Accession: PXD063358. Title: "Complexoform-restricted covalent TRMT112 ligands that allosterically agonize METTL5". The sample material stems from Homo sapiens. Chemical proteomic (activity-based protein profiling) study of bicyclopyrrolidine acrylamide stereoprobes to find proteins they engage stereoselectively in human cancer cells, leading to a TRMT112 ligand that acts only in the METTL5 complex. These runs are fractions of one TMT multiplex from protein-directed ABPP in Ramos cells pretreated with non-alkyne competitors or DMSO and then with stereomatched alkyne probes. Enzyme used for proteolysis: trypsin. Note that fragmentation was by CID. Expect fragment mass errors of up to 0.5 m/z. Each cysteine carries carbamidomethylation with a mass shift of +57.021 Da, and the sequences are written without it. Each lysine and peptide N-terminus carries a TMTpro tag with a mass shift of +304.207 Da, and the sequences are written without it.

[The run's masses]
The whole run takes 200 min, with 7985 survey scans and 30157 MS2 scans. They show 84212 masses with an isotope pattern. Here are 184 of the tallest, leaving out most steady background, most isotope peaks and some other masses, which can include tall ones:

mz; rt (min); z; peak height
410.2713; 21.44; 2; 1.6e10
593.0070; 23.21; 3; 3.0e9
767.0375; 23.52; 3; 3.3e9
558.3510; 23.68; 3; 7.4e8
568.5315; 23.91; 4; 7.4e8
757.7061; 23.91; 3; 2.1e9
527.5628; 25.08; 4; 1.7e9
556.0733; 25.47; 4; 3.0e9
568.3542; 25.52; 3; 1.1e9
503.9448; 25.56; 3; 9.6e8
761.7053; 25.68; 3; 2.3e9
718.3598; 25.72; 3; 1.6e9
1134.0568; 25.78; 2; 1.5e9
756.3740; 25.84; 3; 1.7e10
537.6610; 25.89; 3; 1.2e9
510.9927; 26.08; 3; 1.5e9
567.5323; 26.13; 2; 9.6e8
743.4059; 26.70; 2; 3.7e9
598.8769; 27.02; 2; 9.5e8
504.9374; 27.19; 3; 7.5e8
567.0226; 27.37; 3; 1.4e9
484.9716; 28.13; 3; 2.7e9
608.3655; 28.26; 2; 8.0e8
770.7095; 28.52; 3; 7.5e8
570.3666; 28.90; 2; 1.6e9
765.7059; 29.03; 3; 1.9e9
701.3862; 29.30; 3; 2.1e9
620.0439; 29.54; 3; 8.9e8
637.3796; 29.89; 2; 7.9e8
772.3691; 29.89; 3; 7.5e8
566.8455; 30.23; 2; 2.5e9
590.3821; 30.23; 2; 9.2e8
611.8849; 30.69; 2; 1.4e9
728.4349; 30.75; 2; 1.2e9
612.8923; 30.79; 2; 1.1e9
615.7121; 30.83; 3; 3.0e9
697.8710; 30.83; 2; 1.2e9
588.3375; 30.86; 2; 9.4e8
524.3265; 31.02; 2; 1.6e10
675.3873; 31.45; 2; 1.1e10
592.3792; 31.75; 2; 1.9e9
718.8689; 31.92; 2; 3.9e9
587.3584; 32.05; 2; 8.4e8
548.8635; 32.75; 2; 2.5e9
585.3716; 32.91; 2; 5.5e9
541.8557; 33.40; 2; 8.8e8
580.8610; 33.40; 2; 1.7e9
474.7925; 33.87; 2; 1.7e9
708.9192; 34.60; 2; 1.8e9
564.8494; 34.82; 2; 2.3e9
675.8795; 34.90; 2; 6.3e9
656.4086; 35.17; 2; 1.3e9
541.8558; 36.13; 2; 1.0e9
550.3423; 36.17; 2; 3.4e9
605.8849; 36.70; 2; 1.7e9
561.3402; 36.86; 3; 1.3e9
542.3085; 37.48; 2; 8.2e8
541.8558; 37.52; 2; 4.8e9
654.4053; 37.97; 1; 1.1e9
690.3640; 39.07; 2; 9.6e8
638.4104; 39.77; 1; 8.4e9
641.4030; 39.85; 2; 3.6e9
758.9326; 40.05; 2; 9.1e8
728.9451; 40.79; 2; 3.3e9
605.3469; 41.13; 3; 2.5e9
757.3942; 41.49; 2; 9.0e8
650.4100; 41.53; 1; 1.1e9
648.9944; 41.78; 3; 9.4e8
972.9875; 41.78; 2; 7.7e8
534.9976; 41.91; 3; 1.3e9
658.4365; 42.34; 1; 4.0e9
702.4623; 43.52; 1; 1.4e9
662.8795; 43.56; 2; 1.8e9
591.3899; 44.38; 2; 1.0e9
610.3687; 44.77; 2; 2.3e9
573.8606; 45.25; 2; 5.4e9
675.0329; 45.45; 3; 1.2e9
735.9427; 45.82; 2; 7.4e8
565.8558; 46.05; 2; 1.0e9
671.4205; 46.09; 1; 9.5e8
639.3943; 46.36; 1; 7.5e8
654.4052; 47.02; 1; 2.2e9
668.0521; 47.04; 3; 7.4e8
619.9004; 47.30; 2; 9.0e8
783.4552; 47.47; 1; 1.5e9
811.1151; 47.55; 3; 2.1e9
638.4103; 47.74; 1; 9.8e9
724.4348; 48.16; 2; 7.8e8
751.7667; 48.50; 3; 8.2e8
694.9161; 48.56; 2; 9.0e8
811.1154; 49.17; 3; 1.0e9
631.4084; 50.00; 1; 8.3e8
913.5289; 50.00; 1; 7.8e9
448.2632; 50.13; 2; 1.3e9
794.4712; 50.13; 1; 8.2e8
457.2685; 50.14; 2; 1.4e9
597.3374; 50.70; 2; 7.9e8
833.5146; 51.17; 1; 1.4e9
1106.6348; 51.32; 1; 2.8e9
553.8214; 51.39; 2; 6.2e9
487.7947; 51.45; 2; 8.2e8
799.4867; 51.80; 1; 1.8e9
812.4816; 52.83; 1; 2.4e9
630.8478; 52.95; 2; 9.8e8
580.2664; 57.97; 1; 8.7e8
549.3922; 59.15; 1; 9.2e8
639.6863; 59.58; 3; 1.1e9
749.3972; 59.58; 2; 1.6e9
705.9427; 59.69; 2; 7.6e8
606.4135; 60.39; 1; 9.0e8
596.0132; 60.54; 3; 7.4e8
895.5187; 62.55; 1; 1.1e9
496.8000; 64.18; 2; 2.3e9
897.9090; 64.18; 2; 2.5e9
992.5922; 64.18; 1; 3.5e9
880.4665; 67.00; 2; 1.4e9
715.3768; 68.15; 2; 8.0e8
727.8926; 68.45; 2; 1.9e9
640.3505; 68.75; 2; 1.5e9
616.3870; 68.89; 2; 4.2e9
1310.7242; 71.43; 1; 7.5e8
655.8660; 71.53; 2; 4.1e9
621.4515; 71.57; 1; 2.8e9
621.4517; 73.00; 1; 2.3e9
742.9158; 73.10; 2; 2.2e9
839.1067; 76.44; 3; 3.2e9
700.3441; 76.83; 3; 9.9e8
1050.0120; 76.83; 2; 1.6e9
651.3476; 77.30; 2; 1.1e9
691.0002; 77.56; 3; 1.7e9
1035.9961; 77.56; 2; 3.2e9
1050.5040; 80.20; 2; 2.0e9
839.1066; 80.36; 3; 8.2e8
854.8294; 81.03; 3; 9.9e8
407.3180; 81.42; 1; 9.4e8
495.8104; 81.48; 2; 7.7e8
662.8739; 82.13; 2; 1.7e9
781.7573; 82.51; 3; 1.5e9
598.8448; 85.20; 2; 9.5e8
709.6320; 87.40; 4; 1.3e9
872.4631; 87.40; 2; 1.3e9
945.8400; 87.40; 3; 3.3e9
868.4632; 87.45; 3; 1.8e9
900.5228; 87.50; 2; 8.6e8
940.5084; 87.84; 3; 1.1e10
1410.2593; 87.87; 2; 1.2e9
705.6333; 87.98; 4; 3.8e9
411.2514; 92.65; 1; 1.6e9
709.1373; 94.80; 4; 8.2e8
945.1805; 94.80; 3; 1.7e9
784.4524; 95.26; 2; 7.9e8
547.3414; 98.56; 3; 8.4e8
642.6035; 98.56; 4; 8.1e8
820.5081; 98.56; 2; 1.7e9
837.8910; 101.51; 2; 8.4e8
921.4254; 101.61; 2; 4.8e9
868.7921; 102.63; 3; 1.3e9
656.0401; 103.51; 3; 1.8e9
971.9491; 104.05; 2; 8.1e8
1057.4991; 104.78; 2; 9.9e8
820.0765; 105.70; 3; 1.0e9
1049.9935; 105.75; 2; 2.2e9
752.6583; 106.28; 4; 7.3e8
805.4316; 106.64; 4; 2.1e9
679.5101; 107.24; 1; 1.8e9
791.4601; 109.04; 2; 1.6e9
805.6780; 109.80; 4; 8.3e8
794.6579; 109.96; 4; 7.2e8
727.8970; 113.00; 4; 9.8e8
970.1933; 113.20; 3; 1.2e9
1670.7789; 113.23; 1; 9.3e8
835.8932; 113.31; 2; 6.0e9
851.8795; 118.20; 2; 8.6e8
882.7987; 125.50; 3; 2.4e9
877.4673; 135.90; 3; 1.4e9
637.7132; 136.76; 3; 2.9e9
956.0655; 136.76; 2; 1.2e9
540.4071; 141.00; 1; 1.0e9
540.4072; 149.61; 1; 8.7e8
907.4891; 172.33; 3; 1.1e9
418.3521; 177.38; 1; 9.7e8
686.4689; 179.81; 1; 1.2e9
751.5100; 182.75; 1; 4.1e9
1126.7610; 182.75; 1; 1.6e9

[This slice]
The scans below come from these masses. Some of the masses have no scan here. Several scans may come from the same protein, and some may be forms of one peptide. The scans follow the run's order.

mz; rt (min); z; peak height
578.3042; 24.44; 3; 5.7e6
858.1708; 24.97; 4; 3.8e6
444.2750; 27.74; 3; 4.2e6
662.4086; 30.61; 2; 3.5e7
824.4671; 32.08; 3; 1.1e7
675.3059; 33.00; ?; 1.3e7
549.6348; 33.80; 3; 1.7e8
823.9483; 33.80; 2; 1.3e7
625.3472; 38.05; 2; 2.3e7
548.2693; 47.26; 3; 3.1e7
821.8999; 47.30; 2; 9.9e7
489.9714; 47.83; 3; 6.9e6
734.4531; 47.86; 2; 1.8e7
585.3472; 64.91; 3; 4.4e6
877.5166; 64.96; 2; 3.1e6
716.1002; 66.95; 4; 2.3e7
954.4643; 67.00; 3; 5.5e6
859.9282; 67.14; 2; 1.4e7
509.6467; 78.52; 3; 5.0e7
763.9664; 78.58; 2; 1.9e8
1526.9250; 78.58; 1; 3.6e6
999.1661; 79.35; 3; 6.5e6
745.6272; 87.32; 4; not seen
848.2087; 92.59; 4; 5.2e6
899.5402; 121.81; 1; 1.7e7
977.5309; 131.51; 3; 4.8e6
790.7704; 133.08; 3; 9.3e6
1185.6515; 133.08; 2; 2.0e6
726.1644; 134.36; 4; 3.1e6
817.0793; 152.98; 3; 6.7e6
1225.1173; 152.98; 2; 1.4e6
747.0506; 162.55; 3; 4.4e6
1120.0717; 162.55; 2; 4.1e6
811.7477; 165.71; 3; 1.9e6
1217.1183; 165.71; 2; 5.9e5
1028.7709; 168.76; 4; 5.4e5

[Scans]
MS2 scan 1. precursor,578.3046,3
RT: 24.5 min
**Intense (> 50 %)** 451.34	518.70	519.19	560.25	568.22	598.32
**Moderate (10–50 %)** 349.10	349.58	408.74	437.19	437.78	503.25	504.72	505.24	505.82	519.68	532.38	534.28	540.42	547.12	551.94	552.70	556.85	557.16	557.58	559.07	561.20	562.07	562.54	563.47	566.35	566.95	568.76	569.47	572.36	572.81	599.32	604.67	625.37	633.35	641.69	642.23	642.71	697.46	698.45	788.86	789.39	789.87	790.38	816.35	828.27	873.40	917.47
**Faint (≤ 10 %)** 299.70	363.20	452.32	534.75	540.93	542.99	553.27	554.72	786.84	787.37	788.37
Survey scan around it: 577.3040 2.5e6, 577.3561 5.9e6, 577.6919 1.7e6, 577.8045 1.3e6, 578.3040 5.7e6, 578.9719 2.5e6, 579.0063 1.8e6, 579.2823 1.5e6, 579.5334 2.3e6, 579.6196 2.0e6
Candidate: HDCVGYVM[Oxidation]K
How sure: confident
Other contenders: none close
Ions assigned: 451.34: y1, 598.32: y2, 697.46: y3, 917.47: y5, 816.35: b4, 408.74: b4^2, 873.40: b5, 437.19: b5^2, 518.70: b6^2, 568.22: b7^2, 452.32: y1 isotope, 599.32: y2 isotope, 698.45: y3 isotope

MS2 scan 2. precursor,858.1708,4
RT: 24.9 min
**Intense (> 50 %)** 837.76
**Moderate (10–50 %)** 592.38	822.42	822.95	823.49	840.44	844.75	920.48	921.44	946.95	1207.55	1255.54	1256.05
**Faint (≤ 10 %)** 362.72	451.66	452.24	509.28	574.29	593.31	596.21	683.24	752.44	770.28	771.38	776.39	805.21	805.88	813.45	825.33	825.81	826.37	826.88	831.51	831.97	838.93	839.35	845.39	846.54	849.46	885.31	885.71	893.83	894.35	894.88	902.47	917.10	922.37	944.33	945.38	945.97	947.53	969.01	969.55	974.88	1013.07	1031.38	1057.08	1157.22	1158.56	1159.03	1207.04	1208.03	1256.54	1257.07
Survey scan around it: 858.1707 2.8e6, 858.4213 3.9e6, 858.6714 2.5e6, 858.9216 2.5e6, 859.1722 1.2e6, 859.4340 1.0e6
Candidate: ESAPSSGPPPKPPVSSGSGSSSSSSSCSSR
How sure: probable
Other contenders: none close
Ions assigned: 509.28: y4, 596.21: y5, 683.24: y6, 770.28: y7, 944.33: y9, 1031.38: y10, 1207.55: y22^2, 1256.05: y23^2, 837.76: y23^3, 946.95: y27^3, 592.38: b3, 776.39: b5, 920.48: b7, 822.42: b11^2, 839.35: y8-H2O, 574.29: b3-H2O, 902.47: b7-H2O, 593.31: b3 isotope, 921.44: b7 isotope, 945.38: y9 isotope

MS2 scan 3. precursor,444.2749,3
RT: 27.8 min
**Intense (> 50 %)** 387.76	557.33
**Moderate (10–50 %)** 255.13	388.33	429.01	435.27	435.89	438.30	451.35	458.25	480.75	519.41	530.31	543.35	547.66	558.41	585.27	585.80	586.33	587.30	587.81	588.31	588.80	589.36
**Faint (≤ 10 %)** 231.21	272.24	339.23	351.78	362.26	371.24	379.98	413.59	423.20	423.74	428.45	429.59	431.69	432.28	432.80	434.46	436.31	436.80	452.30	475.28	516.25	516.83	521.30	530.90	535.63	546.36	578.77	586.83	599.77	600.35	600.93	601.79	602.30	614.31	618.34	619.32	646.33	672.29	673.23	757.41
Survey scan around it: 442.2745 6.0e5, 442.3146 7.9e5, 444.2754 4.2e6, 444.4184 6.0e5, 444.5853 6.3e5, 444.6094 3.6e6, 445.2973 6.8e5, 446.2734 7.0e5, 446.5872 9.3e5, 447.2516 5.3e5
Candidate: RVVDVSVPR
How sure: confident
Other contenders: none close
Ions assigned: 272.24: y2, 371.24: y3, 458.25: y4, 557.33: y5, 672.29: y6, 435.89: y8^2, 387.76: b4^2, 480.75: b6^2, 530.31: b7^2, 255.13: y2-NH3, 543.35: b2-NH3, 428.45: b5-H2O^2, 438.30: precursor-H2O^3, 558.41: y5 isotope, 673.23: y6 isotope

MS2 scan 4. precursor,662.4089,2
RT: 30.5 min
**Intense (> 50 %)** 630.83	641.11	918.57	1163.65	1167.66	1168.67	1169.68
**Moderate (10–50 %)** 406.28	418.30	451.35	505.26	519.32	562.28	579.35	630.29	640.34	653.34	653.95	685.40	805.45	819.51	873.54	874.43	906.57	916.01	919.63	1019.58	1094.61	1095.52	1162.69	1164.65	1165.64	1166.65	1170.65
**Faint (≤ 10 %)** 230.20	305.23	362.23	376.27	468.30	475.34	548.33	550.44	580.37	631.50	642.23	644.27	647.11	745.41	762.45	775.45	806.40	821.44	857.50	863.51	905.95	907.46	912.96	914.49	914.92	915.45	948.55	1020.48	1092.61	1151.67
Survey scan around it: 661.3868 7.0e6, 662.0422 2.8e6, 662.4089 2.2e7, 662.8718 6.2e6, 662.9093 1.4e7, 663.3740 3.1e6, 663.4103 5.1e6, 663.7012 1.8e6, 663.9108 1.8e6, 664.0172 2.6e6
Candidate: AEGPTIK
How sure: possible
Other contenders: none close
Ions assigned: 451.35: y1, 762.45: y4, 819.51: y5, 948.55: y6, 376.27: b1, 505.26: b2, 562.28: b3, 873.54: b6, 745.41: y4-NH3, 653.34: precursor-H2O^2, 874.43: b6 isotope

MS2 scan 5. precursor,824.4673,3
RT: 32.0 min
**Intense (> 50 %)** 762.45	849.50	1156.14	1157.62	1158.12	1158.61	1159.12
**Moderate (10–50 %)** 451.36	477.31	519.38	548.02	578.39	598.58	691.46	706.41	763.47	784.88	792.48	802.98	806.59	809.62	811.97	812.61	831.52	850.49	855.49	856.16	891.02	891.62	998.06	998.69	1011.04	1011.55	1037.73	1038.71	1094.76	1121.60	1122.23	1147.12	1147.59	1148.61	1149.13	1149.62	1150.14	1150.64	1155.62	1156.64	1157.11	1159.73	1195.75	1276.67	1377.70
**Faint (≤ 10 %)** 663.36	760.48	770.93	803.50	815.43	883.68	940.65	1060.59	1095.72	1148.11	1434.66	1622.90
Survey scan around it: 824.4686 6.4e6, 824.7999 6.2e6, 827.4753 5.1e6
Candidate: GDTLASPNSETGPGKK
How sure: confident
Other contenders: none close
Ions assigned: 451.36: y1, 883.68: y2, 940.65: y3, 1037.73: y4, 519.38: y4^2, 1094.76: y5, 548.02: y5^2, 1195.75: y6, 598.58: y6^2, 706.41: y8^2, 1622.90: y10, 811.97: y10^2, 855.49: y11^2, 891.02: y12^2, 998.06: y14^2, 477.31: b2, 578.39: b3, 691.46: b4, 762.45: b5, 849.50: b6, 1060.59: b8, 1147.59: b9, 1276.67: b10, 1377.70: b11, 1434.66: b12, 1011.04: b15^2, 802.98: y10-H2O^2, 831.52: b6-H2O, 850.49: b6 isotope, 1038.71: y4 isotope, 1095.72: y5 isotope

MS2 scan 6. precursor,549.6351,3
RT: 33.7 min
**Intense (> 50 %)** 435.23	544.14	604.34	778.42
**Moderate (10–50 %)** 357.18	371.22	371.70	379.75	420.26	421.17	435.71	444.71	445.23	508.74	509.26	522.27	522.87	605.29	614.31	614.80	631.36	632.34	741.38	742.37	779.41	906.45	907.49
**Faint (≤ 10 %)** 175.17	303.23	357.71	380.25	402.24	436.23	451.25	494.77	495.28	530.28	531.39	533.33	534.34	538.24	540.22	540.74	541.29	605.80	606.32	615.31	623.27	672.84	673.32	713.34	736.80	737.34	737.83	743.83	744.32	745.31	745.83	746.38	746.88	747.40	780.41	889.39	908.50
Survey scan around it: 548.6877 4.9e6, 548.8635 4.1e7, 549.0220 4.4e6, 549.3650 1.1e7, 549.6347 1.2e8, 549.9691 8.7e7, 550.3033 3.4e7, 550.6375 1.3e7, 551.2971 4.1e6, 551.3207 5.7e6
Candidate: DLAHQFTQVQR
How sure: confident
Other contenders: none close
Ions assigned: 175.17: y1, 303.23: y2, 402.24: y3, 530.28: y4, 631.36: y5, 778.42: y6, 906.45: y7, 522.27: y8^2, 420.26: b1, 533.33: b2, 604.34: b3, 741.38: b4, 371.22: b4^2, 435.23: b5^2, 508.74: b6^2, 623.27: b8^2, 672.84: b9^2, 736.80: b10^2, 444.71: y7-H2O^2, 421.17: b1 isotope, 531.39: y4 isotope, 534.34: b2 isotope, 605.29: b3 isotope, 632.34: y5 isotope, 742.37: b4 isotope, 779.41: y6 isotope, 907.49: y7 isotope

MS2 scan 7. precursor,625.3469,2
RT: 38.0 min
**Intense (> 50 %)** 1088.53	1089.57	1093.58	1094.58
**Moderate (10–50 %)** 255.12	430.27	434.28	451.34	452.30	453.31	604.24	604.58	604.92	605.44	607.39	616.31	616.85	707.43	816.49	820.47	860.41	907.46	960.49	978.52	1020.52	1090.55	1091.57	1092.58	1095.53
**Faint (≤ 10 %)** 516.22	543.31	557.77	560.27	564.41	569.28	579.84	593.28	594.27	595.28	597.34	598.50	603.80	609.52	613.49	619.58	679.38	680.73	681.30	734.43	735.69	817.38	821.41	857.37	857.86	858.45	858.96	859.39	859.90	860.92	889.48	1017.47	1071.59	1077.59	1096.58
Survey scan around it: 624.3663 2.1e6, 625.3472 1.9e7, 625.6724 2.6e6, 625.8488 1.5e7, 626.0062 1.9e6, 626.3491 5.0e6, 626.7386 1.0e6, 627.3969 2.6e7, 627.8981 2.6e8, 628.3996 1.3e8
Candidate: ECLLSAPR
How sure: confident
Other contenders: none close
Ions assigned: 430.27: y4, 543.31: y5, 816.49: y7, 434.28: b1, 594.27: b2, 707.43: b3, 820.47: b4, 907.46: b5, 978.52: b6, 255.12: y2-NH3, 889.48: b5-H2O, 960.49: b6-H2O, 679.38: a3, 616.31: precursor-H2O^2, 817.38: y7 isotope, 821.41: b4 isotope

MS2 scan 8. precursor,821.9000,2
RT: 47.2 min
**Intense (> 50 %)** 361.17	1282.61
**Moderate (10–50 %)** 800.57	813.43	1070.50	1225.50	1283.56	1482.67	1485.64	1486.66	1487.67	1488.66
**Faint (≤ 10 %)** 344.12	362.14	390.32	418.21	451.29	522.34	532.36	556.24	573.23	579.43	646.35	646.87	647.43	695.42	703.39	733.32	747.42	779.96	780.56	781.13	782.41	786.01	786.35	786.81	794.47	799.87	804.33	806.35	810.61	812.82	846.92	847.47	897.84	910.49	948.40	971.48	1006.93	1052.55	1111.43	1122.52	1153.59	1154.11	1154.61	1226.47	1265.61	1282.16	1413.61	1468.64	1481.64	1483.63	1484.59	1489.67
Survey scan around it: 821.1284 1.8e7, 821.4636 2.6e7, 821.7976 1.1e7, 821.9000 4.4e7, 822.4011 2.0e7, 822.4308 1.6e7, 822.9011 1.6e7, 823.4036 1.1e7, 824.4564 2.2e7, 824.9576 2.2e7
Candidate: INYQSCPDWR
How sure: confident
Other contenders: none close
Ions assigned: 361.17: y2, 573.23: y4, 733.32: y5, 948.40: y7, 1111.43: y8, 1225.50: y9, 418.21: b1, 532.36: b2, 695.42: b3, 910.49: b5, 1070.50: b6, 1282.61: b8, 1468.64: b9, 344.12: y2-NH3, 806.35: b4-NH3, 1052.55: b6-H2O, 1265.61: b8-NH3, 390.32: a1, 362.14: y2 isotope, 1226.47: y9 isotope, 1283.56: b8 isotope

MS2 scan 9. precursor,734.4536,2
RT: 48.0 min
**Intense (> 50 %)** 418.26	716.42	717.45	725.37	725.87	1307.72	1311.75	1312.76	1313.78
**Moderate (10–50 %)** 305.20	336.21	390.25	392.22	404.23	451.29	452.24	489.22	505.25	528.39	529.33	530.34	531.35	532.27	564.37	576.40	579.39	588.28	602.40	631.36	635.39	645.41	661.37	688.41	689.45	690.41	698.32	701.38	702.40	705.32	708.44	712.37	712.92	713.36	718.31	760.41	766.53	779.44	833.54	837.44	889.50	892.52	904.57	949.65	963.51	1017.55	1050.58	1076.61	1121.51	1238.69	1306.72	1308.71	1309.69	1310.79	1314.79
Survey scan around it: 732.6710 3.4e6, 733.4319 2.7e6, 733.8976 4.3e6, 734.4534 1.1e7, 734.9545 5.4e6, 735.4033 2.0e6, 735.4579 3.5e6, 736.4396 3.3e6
Candidate: SLALAEQK
How sure: confident
Other contenders: none close
Ions assigned: 451.29: y1, 579.39: y2, 708.44: y3, 779.44: y4, 390.25: y4^2, 892.52: y5, 963.51: y6, 1076.61: y7, 392.22: b1, 505.25: b2, 576.40: b3, 689.45: b4, 760.41: b5, 889.50: b6, 1017.55: b7, 725.37: precursor-H2O^2

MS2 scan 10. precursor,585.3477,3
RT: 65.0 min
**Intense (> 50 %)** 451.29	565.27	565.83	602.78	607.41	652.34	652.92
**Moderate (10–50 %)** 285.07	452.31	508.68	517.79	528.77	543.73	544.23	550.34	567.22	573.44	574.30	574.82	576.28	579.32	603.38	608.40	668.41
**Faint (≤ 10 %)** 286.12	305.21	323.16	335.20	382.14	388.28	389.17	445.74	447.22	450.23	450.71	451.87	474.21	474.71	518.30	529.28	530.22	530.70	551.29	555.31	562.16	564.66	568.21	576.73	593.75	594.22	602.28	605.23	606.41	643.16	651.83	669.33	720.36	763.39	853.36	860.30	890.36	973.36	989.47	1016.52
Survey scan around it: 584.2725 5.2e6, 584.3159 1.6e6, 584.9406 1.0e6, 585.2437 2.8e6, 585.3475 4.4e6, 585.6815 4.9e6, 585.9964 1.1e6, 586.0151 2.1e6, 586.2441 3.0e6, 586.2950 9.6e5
Candidate: DAASAGLGSIGVK
How sure: confident
Other contenders: none close
Ions assigned: 451.29: y1, 550.34: y2, 607.41: y3, 562.16: b3, 389.17: b6^2, 890.36: b7, 445.74: b7^2, 474.21: b8^2, 574.30: b10^2, 602.78: b11^2, 652.34: b12^2, 565.27: b10-H2O^2, 593.75: b11-H2O^2, 508.68: b9-H2O^2 or y8-H2O^2, 517.79: y8^2 or b9^2, 544.23: b3-H2O or y9-H2O^2, 579.32: precursor-H2O^3, 551.29: y2 isotope, 608.40: y3 isotope

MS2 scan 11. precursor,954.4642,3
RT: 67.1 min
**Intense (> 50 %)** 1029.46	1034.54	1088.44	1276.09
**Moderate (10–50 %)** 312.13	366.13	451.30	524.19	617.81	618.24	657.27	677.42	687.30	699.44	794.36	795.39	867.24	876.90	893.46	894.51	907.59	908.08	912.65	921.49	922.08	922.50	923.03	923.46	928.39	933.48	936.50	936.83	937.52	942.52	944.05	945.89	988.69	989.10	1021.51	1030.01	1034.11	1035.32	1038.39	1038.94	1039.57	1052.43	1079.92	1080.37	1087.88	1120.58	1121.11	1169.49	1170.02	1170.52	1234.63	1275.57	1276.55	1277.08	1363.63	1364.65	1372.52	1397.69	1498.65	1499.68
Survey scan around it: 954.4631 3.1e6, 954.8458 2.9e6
Candidate: YYYVQNVYTPVDEHVYPDHR
How sure: confident
Other contenders: none close
Ions assigned: 312.13: y2, 524.19: y4, 687.30: y5, 923.46: y7, 1052.43: y8, 1363.63: y11, 657.27: y16^3, 1034.54: y17^2, 794.36: b3, 893.46: b4, 1021.51: b5, 1234.63: b7, 1397.69: b8, 1498.65: b9, 1038.94: b14^2, 1088.44: b15^2, 1170.02: b16^2, 1276.09: b18^2, 1029.46: b14-H2O^2, 795.39: b3 isotope, 894.51: b4 isotope, 1499.68: b9 isotope

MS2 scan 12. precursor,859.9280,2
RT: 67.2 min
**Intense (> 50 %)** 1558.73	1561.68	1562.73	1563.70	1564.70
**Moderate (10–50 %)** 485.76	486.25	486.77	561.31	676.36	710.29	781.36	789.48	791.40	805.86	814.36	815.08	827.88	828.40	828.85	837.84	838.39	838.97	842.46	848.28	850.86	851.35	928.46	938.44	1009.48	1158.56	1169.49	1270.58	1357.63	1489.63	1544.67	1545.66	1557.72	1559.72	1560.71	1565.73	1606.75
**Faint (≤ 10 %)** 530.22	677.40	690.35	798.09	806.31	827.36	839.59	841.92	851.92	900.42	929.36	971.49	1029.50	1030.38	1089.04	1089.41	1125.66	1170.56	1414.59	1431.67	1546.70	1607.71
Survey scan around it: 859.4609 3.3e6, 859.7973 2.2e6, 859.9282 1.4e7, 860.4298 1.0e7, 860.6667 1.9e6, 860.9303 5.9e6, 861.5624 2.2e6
Candidate: GSTCAFTECILR
How sure: confident
Other contenders: none close
Ions assigned: 561.31: y4, 690.35: y5, 791.40: y6, 938.44: y7, 1009.48: y8, 1169.49: y9, 1270.58: y10, 1357.63: y11, 710.29: b4, 781.36: b5, 928.46: b6, 1029.50: b7, 1158.56: b8, 1431.67: b10, 1544.67: b11, 900.42: a6, 850.86: precursor-H2O^2, 929.36: b6 isotope, 1170.56: y9 isotope, 1545.66: b11 isotope

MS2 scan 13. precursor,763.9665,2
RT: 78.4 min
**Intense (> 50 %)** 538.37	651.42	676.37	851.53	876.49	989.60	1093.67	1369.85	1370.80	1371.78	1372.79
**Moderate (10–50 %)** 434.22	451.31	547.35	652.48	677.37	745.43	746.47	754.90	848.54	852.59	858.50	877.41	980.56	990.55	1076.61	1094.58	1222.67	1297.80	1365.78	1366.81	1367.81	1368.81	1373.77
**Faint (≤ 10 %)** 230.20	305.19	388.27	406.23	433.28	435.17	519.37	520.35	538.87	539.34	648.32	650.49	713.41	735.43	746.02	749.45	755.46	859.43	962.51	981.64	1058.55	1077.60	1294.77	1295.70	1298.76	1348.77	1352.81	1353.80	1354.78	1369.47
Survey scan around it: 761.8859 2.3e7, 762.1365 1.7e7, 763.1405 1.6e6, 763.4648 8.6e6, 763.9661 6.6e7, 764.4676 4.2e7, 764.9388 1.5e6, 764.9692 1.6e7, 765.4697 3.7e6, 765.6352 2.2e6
Candidate: ELESIISK
How sure: confident
Other contenders: none close
Ions assigned: 451.31: y1, 538.37: y2, 651.42: y3, 851.53: y5, 980.56: y6, 1093.67: y7, 434.22: b1, 547.35: b2, 676.37: b3, 876.49: b5, 989.60: b6, 1076.61: b7, 433.28: y1-H2O, 962.51: y6-H2O, 745.43: b4-H2O, 858.50: b5-H2O, 1058.55: b7-H2O, 406.23: a1, 519.37: a2, 648.32: a3, 735.43: a4, 848.54: a5, 754.90: precursor-H2O^2, 435.17: b1 isotope, 652.48: y3 isotope, 677.37: b3 isotope, 852.59: y5 isotope, 859.43: b5-H2O isotope, 877.41: b5 isotope, 981.64: y6 isotope, 990.55: b6 isotope, 1077.60: b7 isotope, 1094.58: y7 isotope

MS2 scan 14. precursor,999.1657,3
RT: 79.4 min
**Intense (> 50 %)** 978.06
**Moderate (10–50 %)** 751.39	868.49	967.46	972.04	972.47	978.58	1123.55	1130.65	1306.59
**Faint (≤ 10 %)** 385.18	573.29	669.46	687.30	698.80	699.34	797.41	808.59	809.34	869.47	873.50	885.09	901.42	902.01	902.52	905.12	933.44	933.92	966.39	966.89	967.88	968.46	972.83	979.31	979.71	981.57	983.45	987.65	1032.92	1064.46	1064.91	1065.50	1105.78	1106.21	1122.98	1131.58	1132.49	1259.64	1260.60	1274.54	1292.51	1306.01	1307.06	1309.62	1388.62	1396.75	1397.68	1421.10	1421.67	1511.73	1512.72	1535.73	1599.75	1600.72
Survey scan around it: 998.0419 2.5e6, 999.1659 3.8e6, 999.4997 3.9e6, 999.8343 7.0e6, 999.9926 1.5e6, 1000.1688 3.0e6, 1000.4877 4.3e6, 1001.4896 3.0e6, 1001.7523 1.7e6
Candidate: AM[Oxidation]IDSGASGNFIDHEYVAQNGIPLR
How sure: confident
Other contenders: none close
Ions assigned: 385.18: y3, 669.46: y6, 797.41: y7, 868.49: y8, 967.46: y9, 1130.65: y10, 1259.64: y11, 1396.75: y12, 698.80: y12^2, 1511.73: y13, 972.04: y17^2, 1123.55: y21^2, 751.39: b4, 966.39: b7, 1599.75: b13, 933.44: b15^2, 1064.46: b17^2, 1306.59: b22^2, 869.47: y8 isotope, 1131.58: y10 isotope, 1600.72: b13 isotope

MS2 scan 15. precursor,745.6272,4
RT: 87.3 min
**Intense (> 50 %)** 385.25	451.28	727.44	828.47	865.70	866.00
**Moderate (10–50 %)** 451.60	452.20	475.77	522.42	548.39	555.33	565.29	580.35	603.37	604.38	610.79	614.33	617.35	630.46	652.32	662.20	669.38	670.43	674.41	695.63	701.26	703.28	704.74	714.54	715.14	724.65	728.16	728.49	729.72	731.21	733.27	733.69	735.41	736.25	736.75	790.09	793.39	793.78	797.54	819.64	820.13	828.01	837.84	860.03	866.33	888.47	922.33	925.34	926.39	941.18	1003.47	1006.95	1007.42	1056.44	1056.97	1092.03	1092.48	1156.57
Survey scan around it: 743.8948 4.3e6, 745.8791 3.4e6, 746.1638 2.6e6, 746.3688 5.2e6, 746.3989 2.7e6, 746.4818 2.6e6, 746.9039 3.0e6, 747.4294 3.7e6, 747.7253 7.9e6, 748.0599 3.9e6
Against scan 14, this peptide measures about 16.00 Da lighter. Recurring here: scan 14's y3, y6 and y7. Moved by the same mass, divided by the ion's charge: that scan's b4 to 735.41, b15^2 to 925.34, b17^2 to 1056.44.
Candidate: AMIDSGASGNFIDHEYVAQNGIPLR
How sure: probable
Other contenders: none close
Ions assigned: 385.25: y3, 555.33: y5, 669.38: y6, 797.54: y7, 630.46: y11^2, 735.41: b4, 925.34: b15^2, 1006.95: b16^2, 1056.44: b17^2, 1092.03: b18^2, 652.32: y6-NH3, 670.43: y6 isotope

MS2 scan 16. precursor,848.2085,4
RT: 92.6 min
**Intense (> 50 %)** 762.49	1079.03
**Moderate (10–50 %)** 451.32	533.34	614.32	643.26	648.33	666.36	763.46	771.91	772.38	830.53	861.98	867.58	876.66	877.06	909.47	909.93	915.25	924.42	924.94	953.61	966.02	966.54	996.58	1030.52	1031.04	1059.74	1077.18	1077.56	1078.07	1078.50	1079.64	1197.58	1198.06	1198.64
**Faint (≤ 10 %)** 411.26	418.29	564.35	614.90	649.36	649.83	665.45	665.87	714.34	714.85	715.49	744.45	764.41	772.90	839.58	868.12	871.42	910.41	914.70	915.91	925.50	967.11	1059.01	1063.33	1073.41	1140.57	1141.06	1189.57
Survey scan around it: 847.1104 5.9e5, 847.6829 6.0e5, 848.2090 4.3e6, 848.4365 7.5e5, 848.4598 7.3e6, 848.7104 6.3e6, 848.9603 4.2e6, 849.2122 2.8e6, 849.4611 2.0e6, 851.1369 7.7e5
Candidate: IDDFKAEDFQIEGYNPHPTIK
How sure: confident
Other contenders: none close
Ions assigned: 451.32: y1, 564.35: y2, 665.45: y3, 762.49: y4, 996.58: y6, 665.87: y9^2, 924.42: y13^2, 418.29: b1, 533.34: b2, 648.33: b3, 614.32: b5^2, 649.83: b6^2, 714.34: b7^2, 771.91: b8^2, 909.93: b10^2, 966.02: b11^2, 1030.52: b12^2, 1059.01: b13^2, 1140.57: b14^2, 1198.06: b15^2, 877.06: b17^3, 744.45: y4-H2O, 649.36: b3 isotope, 763.46: y4 isotope

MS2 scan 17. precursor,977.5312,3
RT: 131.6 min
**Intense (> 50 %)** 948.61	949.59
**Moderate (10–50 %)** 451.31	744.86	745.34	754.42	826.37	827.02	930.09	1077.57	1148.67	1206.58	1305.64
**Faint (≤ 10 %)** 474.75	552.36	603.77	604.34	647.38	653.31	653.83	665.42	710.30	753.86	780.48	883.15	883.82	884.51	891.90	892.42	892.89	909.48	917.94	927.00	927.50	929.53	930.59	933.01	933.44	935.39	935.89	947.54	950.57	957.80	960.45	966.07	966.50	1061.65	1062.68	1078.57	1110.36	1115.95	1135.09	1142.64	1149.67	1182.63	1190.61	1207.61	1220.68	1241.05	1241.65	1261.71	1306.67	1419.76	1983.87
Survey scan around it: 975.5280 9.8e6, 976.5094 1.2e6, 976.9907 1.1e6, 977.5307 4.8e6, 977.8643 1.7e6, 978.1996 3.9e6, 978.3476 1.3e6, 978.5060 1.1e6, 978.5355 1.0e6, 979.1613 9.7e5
Candidate: QTITDDVEVNSYLSLPADLTK
How sure: confident
Other contenders: none close
Ions assigned: 451.31: y1, 552.36: y2, 665.42: y3, 780.48: y4, 948.61: y6, 474.75: y6^2, 1061.65: y7, 1148.67: y8, 1261.71: y9, 927.50: y14^2, 1142.64: y18^2, 647.38: b3, 1077.57: b7, 1206.58: b8, 1305.64: b9, 653.31: b9^2, 1419.76: b10, 710.30: b10^2, 753.86: b11^2, 891.90: b13^2, 935.39: b14^2, 930.59: y6-H2O, 960.45: b6-H2O, 744.86: b11-H2O^2, 826.37: b12-H2O^2, 949.59: y6 isotope, 1062.68: y7 isotope, 1078.57: b7 isotope, 1149.67: y8 isotope, 1207.61: b8 isotope, 1306.67: b9 isotope

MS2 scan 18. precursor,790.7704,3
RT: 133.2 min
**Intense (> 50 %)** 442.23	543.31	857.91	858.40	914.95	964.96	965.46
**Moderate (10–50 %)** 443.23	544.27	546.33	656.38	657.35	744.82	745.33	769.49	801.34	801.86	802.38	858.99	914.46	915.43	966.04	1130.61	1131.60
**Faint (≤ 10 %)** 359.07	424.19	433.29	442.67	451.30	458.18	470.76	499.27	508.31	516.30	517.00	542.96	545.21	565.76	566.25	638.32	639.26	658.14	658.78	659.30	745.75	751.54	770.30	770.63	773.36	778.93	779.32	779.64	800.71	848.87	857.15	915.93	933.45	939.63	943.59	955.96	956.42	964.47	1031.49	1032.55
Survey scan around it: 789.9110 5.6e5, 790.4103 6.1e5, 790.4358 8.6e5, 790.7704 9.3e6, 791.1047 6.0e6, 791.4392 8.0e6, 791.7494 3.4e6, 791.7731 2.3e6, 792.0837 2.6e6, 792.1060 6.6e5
Candidate: QLPDCIVGEDGLILTPLGR
How sure: confident
Other contenders: none close
Ions assigned: 442.23: y4, 543.31: y5, 656.38: y6, 769.49: y7, 939.63: y9, 433.29: b1, 546.33: b2, 1031.49: b6, 1130.61: b7, 565.76: b7^2, 658.78: b9^2, 744.82: b11^2, 801.86: b12^2, 858.40: b13^2, 914.95: b14^2, 965.46: b15^2, 424.19: y4-H2O, 638.32: y6-H2O, 751.54: y7-H2O, 955.96: b15-H2O^2, 544.27: y5 isotope, 639.26: y6-H2O isotope, 657.35: y6 isotope, 770.30: y7 isotope

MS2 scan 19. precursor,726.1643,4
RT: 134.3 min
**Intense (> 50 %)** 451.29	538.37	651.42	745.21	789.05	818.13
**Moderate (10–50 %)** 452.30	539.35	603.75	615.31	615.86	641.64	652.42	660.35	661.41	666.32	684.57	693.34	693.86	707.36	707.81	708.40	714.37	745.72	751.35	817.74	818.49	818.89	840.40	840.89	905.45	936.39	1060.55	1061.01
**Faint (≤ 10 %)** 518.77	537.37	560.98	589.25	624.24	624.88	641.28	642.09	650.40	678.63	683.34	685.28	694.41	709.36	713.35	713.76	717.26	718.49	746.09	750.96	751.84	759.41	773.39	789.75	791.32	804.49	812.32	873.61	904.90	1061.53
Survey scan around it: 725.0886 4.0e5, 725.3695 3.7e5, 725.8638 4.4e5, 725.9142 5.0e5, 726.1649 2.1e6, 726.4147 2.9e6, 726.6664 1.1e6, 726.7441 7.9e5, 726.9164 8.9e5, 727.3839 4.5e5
Compared with scan 13, the neutral mass is about 1374.71 Da heavier. Shared peaks include scan 13's y1, y2 and y3.
Candidate: DLCQDPTIKELESIISK
How sure: confident
Other contenders: none close
Ions assigned: 451.29: y1, 538.37: y2, 651.42: y3, 693.34: b3, 936.39: b5, 840.40: b9^2, 905.45: b10^2, 615.31: b8-H2O^2, 452.30: y1 isotope, 539.35: y2 isotope, 652.42: y3 isotope

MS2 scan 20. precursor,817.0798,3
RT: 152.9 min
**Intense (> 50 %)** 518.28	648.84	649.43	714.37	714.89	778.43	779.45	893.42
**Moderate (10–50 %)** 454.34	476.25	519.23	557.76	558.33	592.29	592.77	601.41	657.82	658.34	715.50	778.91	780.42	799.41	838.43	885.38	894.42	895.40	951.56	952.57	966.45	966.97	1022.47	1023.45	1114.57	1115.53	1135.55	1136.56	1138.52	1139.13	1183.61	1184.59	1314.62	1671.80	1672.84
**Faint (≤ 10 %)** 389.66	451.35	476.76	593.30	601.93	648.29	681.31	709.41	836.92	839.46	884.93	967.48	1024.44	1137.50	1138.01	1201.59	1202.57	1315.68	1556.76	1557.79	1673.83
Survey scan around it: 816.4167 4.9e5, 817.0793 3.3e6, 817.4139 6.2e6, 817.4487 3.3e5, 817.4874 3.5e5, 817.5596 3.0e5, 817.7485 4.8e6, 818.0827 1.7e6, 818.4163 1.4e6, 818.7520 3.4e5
Candidate: QFEELYSLLEDPYPM[Oxidation]VR
How sure: confident
Other contenders: none close
Ions assigned: 518.28: y4, 681.31: y5, 778.43: y6, 389.66: y6^2, 893.42: y7, 1022.47: y8, 1135.55: y9, 709.41: b3, 838.43: b4, 951.56: b5, 476.25: b5^2, 1114.57: b6, 557.76: b6^2, 1201.59: b7, 601.41: b7^2, 1314.62: b8, 657.82: b8^2, 714.37: b9^2, 1556.76: b10, 778.91: b10^2, 1671.80: b11, 836.92: b11^2, 885.38: b12^2, 966.97: b13^2, 1138.52: b16^2, 1183.61: b7-H2O, 648.84: b8-H2O^2, 519.23: y4 isotope, 839.46: b4 isotope, 894.42: y7 isotope, 952.57: b5 isotope, 1023.45: y8 isotope, 1115.53: b6 isotope, 1136.56: y9 isotope, 1202.57: b7 isotope, 1315.68: b8 isotope

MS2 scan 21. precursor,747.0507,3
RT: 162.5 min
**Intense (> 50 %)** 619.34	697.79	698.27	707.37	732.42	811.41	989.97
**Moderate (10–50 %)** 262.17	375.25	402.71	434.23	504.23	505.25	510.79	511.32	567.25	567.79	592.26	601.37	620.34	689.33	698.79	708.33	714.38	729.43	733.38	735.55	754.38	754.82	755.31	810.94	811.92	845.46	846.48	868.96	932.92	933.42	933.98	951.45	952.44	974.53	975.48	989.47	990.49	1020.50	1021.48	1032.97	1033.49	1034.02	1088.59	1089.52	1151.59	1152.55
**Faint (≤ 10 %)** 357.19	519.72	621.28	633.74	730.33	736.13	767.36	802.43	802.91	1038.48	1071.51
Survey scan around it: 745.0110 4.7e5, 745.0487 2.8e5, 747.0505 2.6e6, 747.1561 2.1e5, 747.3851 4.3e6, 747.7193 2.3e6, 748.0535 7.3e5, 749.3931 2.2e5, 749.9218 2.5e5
Candidate: EASDPFSLNELLDELSR
How sure: confident
Other contenders: none close
Ions assigned: 262.17: y2, 375.25: y3, 504.23: y4, 619.34: y5, 732.42: y6, 845.46: y7, 974.53: y8, 1088.59: y9, 434.23: b1, 592.26: b3, 707.37: b4, 951.45: b6, 1038.48: b7, 1151.59: b8, 633.74: b9^2, 697.79: b10^2, 754.82: b11^2, 811.41: b12^2, 932.92: b14^2, 989.97: b15^2, 1033.49: b16^2, 357.19: y3-H2O, 714.38: y6-H2O, 1071.51: y9-NH3, 1020.50: b7-H2O, 601.37: y10^2 or y5-H2O, 620.34: y5 isotope, 708.33: b4 isotope, 733.38: y6 isotope, 846.48: y7 isotope, 952.44: b6 isotope, 1021.48: b7-H2O isotope, 1089.52: y9 isotope, 1152.55: b8 isotope

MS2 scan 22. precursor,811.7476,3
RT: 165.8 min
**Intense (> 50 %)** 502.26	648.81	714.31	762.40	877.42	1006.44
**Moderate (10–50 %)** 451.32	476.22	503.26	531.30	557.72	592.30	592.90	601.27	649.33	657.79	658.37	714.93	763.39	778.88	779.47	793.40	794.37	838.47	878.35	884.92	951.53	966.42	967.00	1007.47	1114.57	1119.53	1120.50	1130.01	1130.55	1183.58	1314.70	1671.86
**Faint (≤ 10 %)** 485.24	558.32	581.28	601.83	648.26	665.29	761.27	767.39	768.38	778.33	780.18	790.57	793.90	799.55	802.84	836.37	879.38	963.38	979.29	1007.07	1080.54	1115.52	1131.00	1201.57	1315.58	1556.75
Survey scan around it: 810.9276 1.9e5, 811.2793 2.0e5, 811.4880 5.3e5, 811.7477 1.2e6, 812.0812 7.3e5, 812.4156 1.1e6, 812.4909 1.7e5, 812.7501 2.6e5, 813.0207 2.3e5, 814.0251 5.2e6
Against scan 20, this peptide measures about 16.00 Da lighter. Recurring here: scan 20's b7^2, b8, b8^2, b9^2, b10, b10^2, b11 and b12^2. Shifted by that mass, divided by the ion's charge: that scan's b16^2 to 1130.55, y4 to 502.26, y5 to 665.29, y6 to 762.40, y7 to 877.42.
Candidate: QFEELYSLLEDPYPMVR
How sure: confident
Other contenders: none close
Ions assigned: 502.26: y4, 665.29: y5, 762.40: y6, 877.42: y7, 1006.44: y8, 1119.53: y9, 838.47: b4, 951.53: b5, 476.22: b5^2, 1114.57: b6, 1201.57: b7, 601.27: b7^2, 1314.70: b8, 657.79: b8^2, 714.31: b9^2, 1556.75: b10, 778.88: b10^2, 1671.86: b11, 836.37: b11^2, 884.92: b12^2, 966.42: b13^2, 1080.54: b15^2, 1130.55: b16^2, 485.24: y4-NH3, 648.26: y5-NH3, 1183.58: b7-H2O, 648.81: b8-H2O^2, 503.26: y4 isotope, 763.39: y6 isotope, 878.35: y7 isotope, 1115.52: b6 isotope, 1120.50: y9 isotope, 1315.58: b8 isotope

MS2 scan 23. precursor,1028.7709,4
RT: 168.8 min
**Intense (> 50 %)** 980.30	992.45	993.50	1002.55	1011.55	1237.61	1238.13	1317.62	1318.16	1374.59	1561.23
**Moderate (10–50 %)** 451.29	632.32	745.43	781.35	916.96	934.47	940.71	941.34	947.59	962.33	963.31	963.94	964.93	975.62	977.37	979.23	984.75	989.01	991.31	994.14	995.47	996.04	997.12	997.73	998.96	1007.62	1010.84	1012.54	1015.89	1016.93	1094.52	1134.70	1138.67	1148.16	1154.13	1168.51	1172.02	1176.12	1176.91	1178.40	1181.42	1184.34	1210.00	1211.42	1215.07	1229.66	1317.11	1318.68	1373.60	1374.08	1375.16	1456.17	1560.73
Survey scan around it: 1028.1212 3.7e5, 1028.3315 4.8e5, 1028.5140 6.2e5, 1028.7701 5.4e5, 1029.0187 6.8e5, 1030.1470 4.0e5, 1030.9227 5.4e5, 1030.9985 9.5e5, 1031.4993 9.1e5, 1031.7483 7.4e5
Candidate: AQQISCPLYLCPMLEALEEGGPPLTLGLEGEHQR selected as M+1
How sure: possible
Other contenders: none close
Ions assigned: 1560.73: y15, 1237.61: y23^2, 1317.62: y24^2, 1374.08: y25^2, 632.32: b3, 745.43: b4, 992.45: b6, 1211.42: b18^2, 993.50: b6 isotope

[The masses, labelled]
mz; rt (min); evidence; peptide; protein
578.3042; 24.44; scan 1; HDCVGYVM[Oxidation]K; USP11
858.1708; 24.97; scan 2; ESAPSSGPPPKPPVSSGSGSSSSSSSCSSR; SCAF1
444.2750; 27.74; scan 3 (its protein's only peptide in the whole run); RVVDVSVPR; SERPINA12 (rests on one peptide)
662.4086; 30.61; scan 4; AEGPTIK (uncertain); TRAF3IP3, if the peptide is right
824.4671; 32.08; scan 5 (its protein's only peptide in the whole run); GDTLASPNSETGPGKK; ARHGAP25 (rests on one peptide)
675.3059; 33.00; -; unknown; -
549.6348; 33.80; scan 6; DLAHQFTQVQR; CD38
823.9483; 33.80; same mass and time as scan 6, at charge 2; DLAHQFTQVQR; CD38
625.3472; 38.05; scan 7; ECLLSAPR; NCAPG2
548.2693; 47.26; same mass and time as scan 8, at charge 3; INYQSCPDWR; CD38
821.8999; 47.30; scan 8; INYQSCPDWR; CD38
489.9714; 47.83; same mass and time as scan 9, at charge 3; SLALAEQK; TRAF3IP3
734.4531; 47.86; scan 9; SLALAEQK; TRAF3IP3
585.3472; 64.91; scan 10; DAASAGLGSIGVK; SCAF1
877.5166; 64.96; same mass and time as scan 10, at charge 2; DAASAGLGSIGVK; SCAF1
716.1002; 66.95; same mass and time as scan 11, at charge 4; YYYVQNVYTPVDEHVYPDHR; PEG10
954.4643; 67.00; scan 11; YYYVQNVYTPVDEHVYPDHR; PEG10
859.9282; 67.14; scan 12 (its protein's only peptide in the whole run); GSTCAFTECILR; FPGS (rests on one peptide)
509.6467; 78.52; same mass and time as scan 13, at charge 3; ELESIISK; CD38
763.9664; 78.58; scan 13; ELESIISK; CD38
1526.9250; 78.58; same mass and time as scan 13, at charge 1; ELESIISK; CD38
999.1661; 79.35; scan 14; AM[Oxidation]IDSGASGNFIDHEYVAQNGIPLR; PEG10
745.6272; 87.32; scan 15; AMIDSGASGNFIDHEYVAQNGIPLR; PEG10
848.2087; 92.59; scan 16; IDDFKAEDFQIEGYNPHPTIK; TYMS
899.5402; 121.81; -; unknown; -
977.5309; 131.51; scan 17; QTITDDVEVNSYLSLPADLTK; RAPGEF6
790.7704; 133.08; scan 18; QLPDCIVGEDGLILTPLGR; SMPD4
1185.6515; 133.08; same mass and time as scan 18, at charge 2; QLPDCIVGEDGLILTPLGR; SMPD4
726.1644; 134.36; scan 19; DLCQDPTIKELESIISK; CD38
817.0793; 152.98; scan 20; QFEELYSLLEDPYPM[Oxidation]VR; NCAPG2
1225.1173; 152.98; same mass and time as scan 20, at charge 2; QFEELYSLLEDPYPM[Oxidation]VR; NCAPG2
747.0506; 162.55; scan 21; EASDPFSLNELLDELSR; NCAPG2
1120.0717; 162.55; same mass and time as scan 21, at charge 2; EASDPFSLNELLDELSR; NCAPG2
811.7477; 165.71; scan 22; QFEELYSLLEDPYPMVR; NCAPG2
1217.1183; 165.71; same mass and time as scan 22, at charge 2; QFEELYSLLEDPYPMVR; NCAPG2
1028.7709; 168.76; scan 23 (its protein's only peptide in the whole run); AQQISCPLYLCPMLEALEEGGPPLTLGLEGEHQR selected as M+1 (only a guess); FPGS, if the peptide is right (rests on one peptide)

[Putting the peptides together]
- Scans 2 and 10: 2 peptides of Splicing factor, arginine/serine-rich 19 (SCAF1, Q9H7N4). These scans cover residues 800-829 and 853-865 of its 1312 residues.
- Scans 6, 8, 13 and 19: 4 peptides of ADP-ribosyl cyclase/cyclic ADP-ribose hydrolase 1 (CD38, P28907). These scans cover residues 130-140, 168-177 and 252-268 of its 300 residues.
- Scans 7, 20, 21 and 22: 3 peptides of Condensin-2 complex subunit G2 (NCAPG2, Q86XI2). These scans cover residues 28-44, 377-393 and 775-782 of its 1143 residues.
- Scans 11, 14 and 15: 2 peptides of Retrotransposon-derived protein PEG10 (PEG10, Q86TG7). These scans cover residues 367-391 and 508-527 of its 708 residues.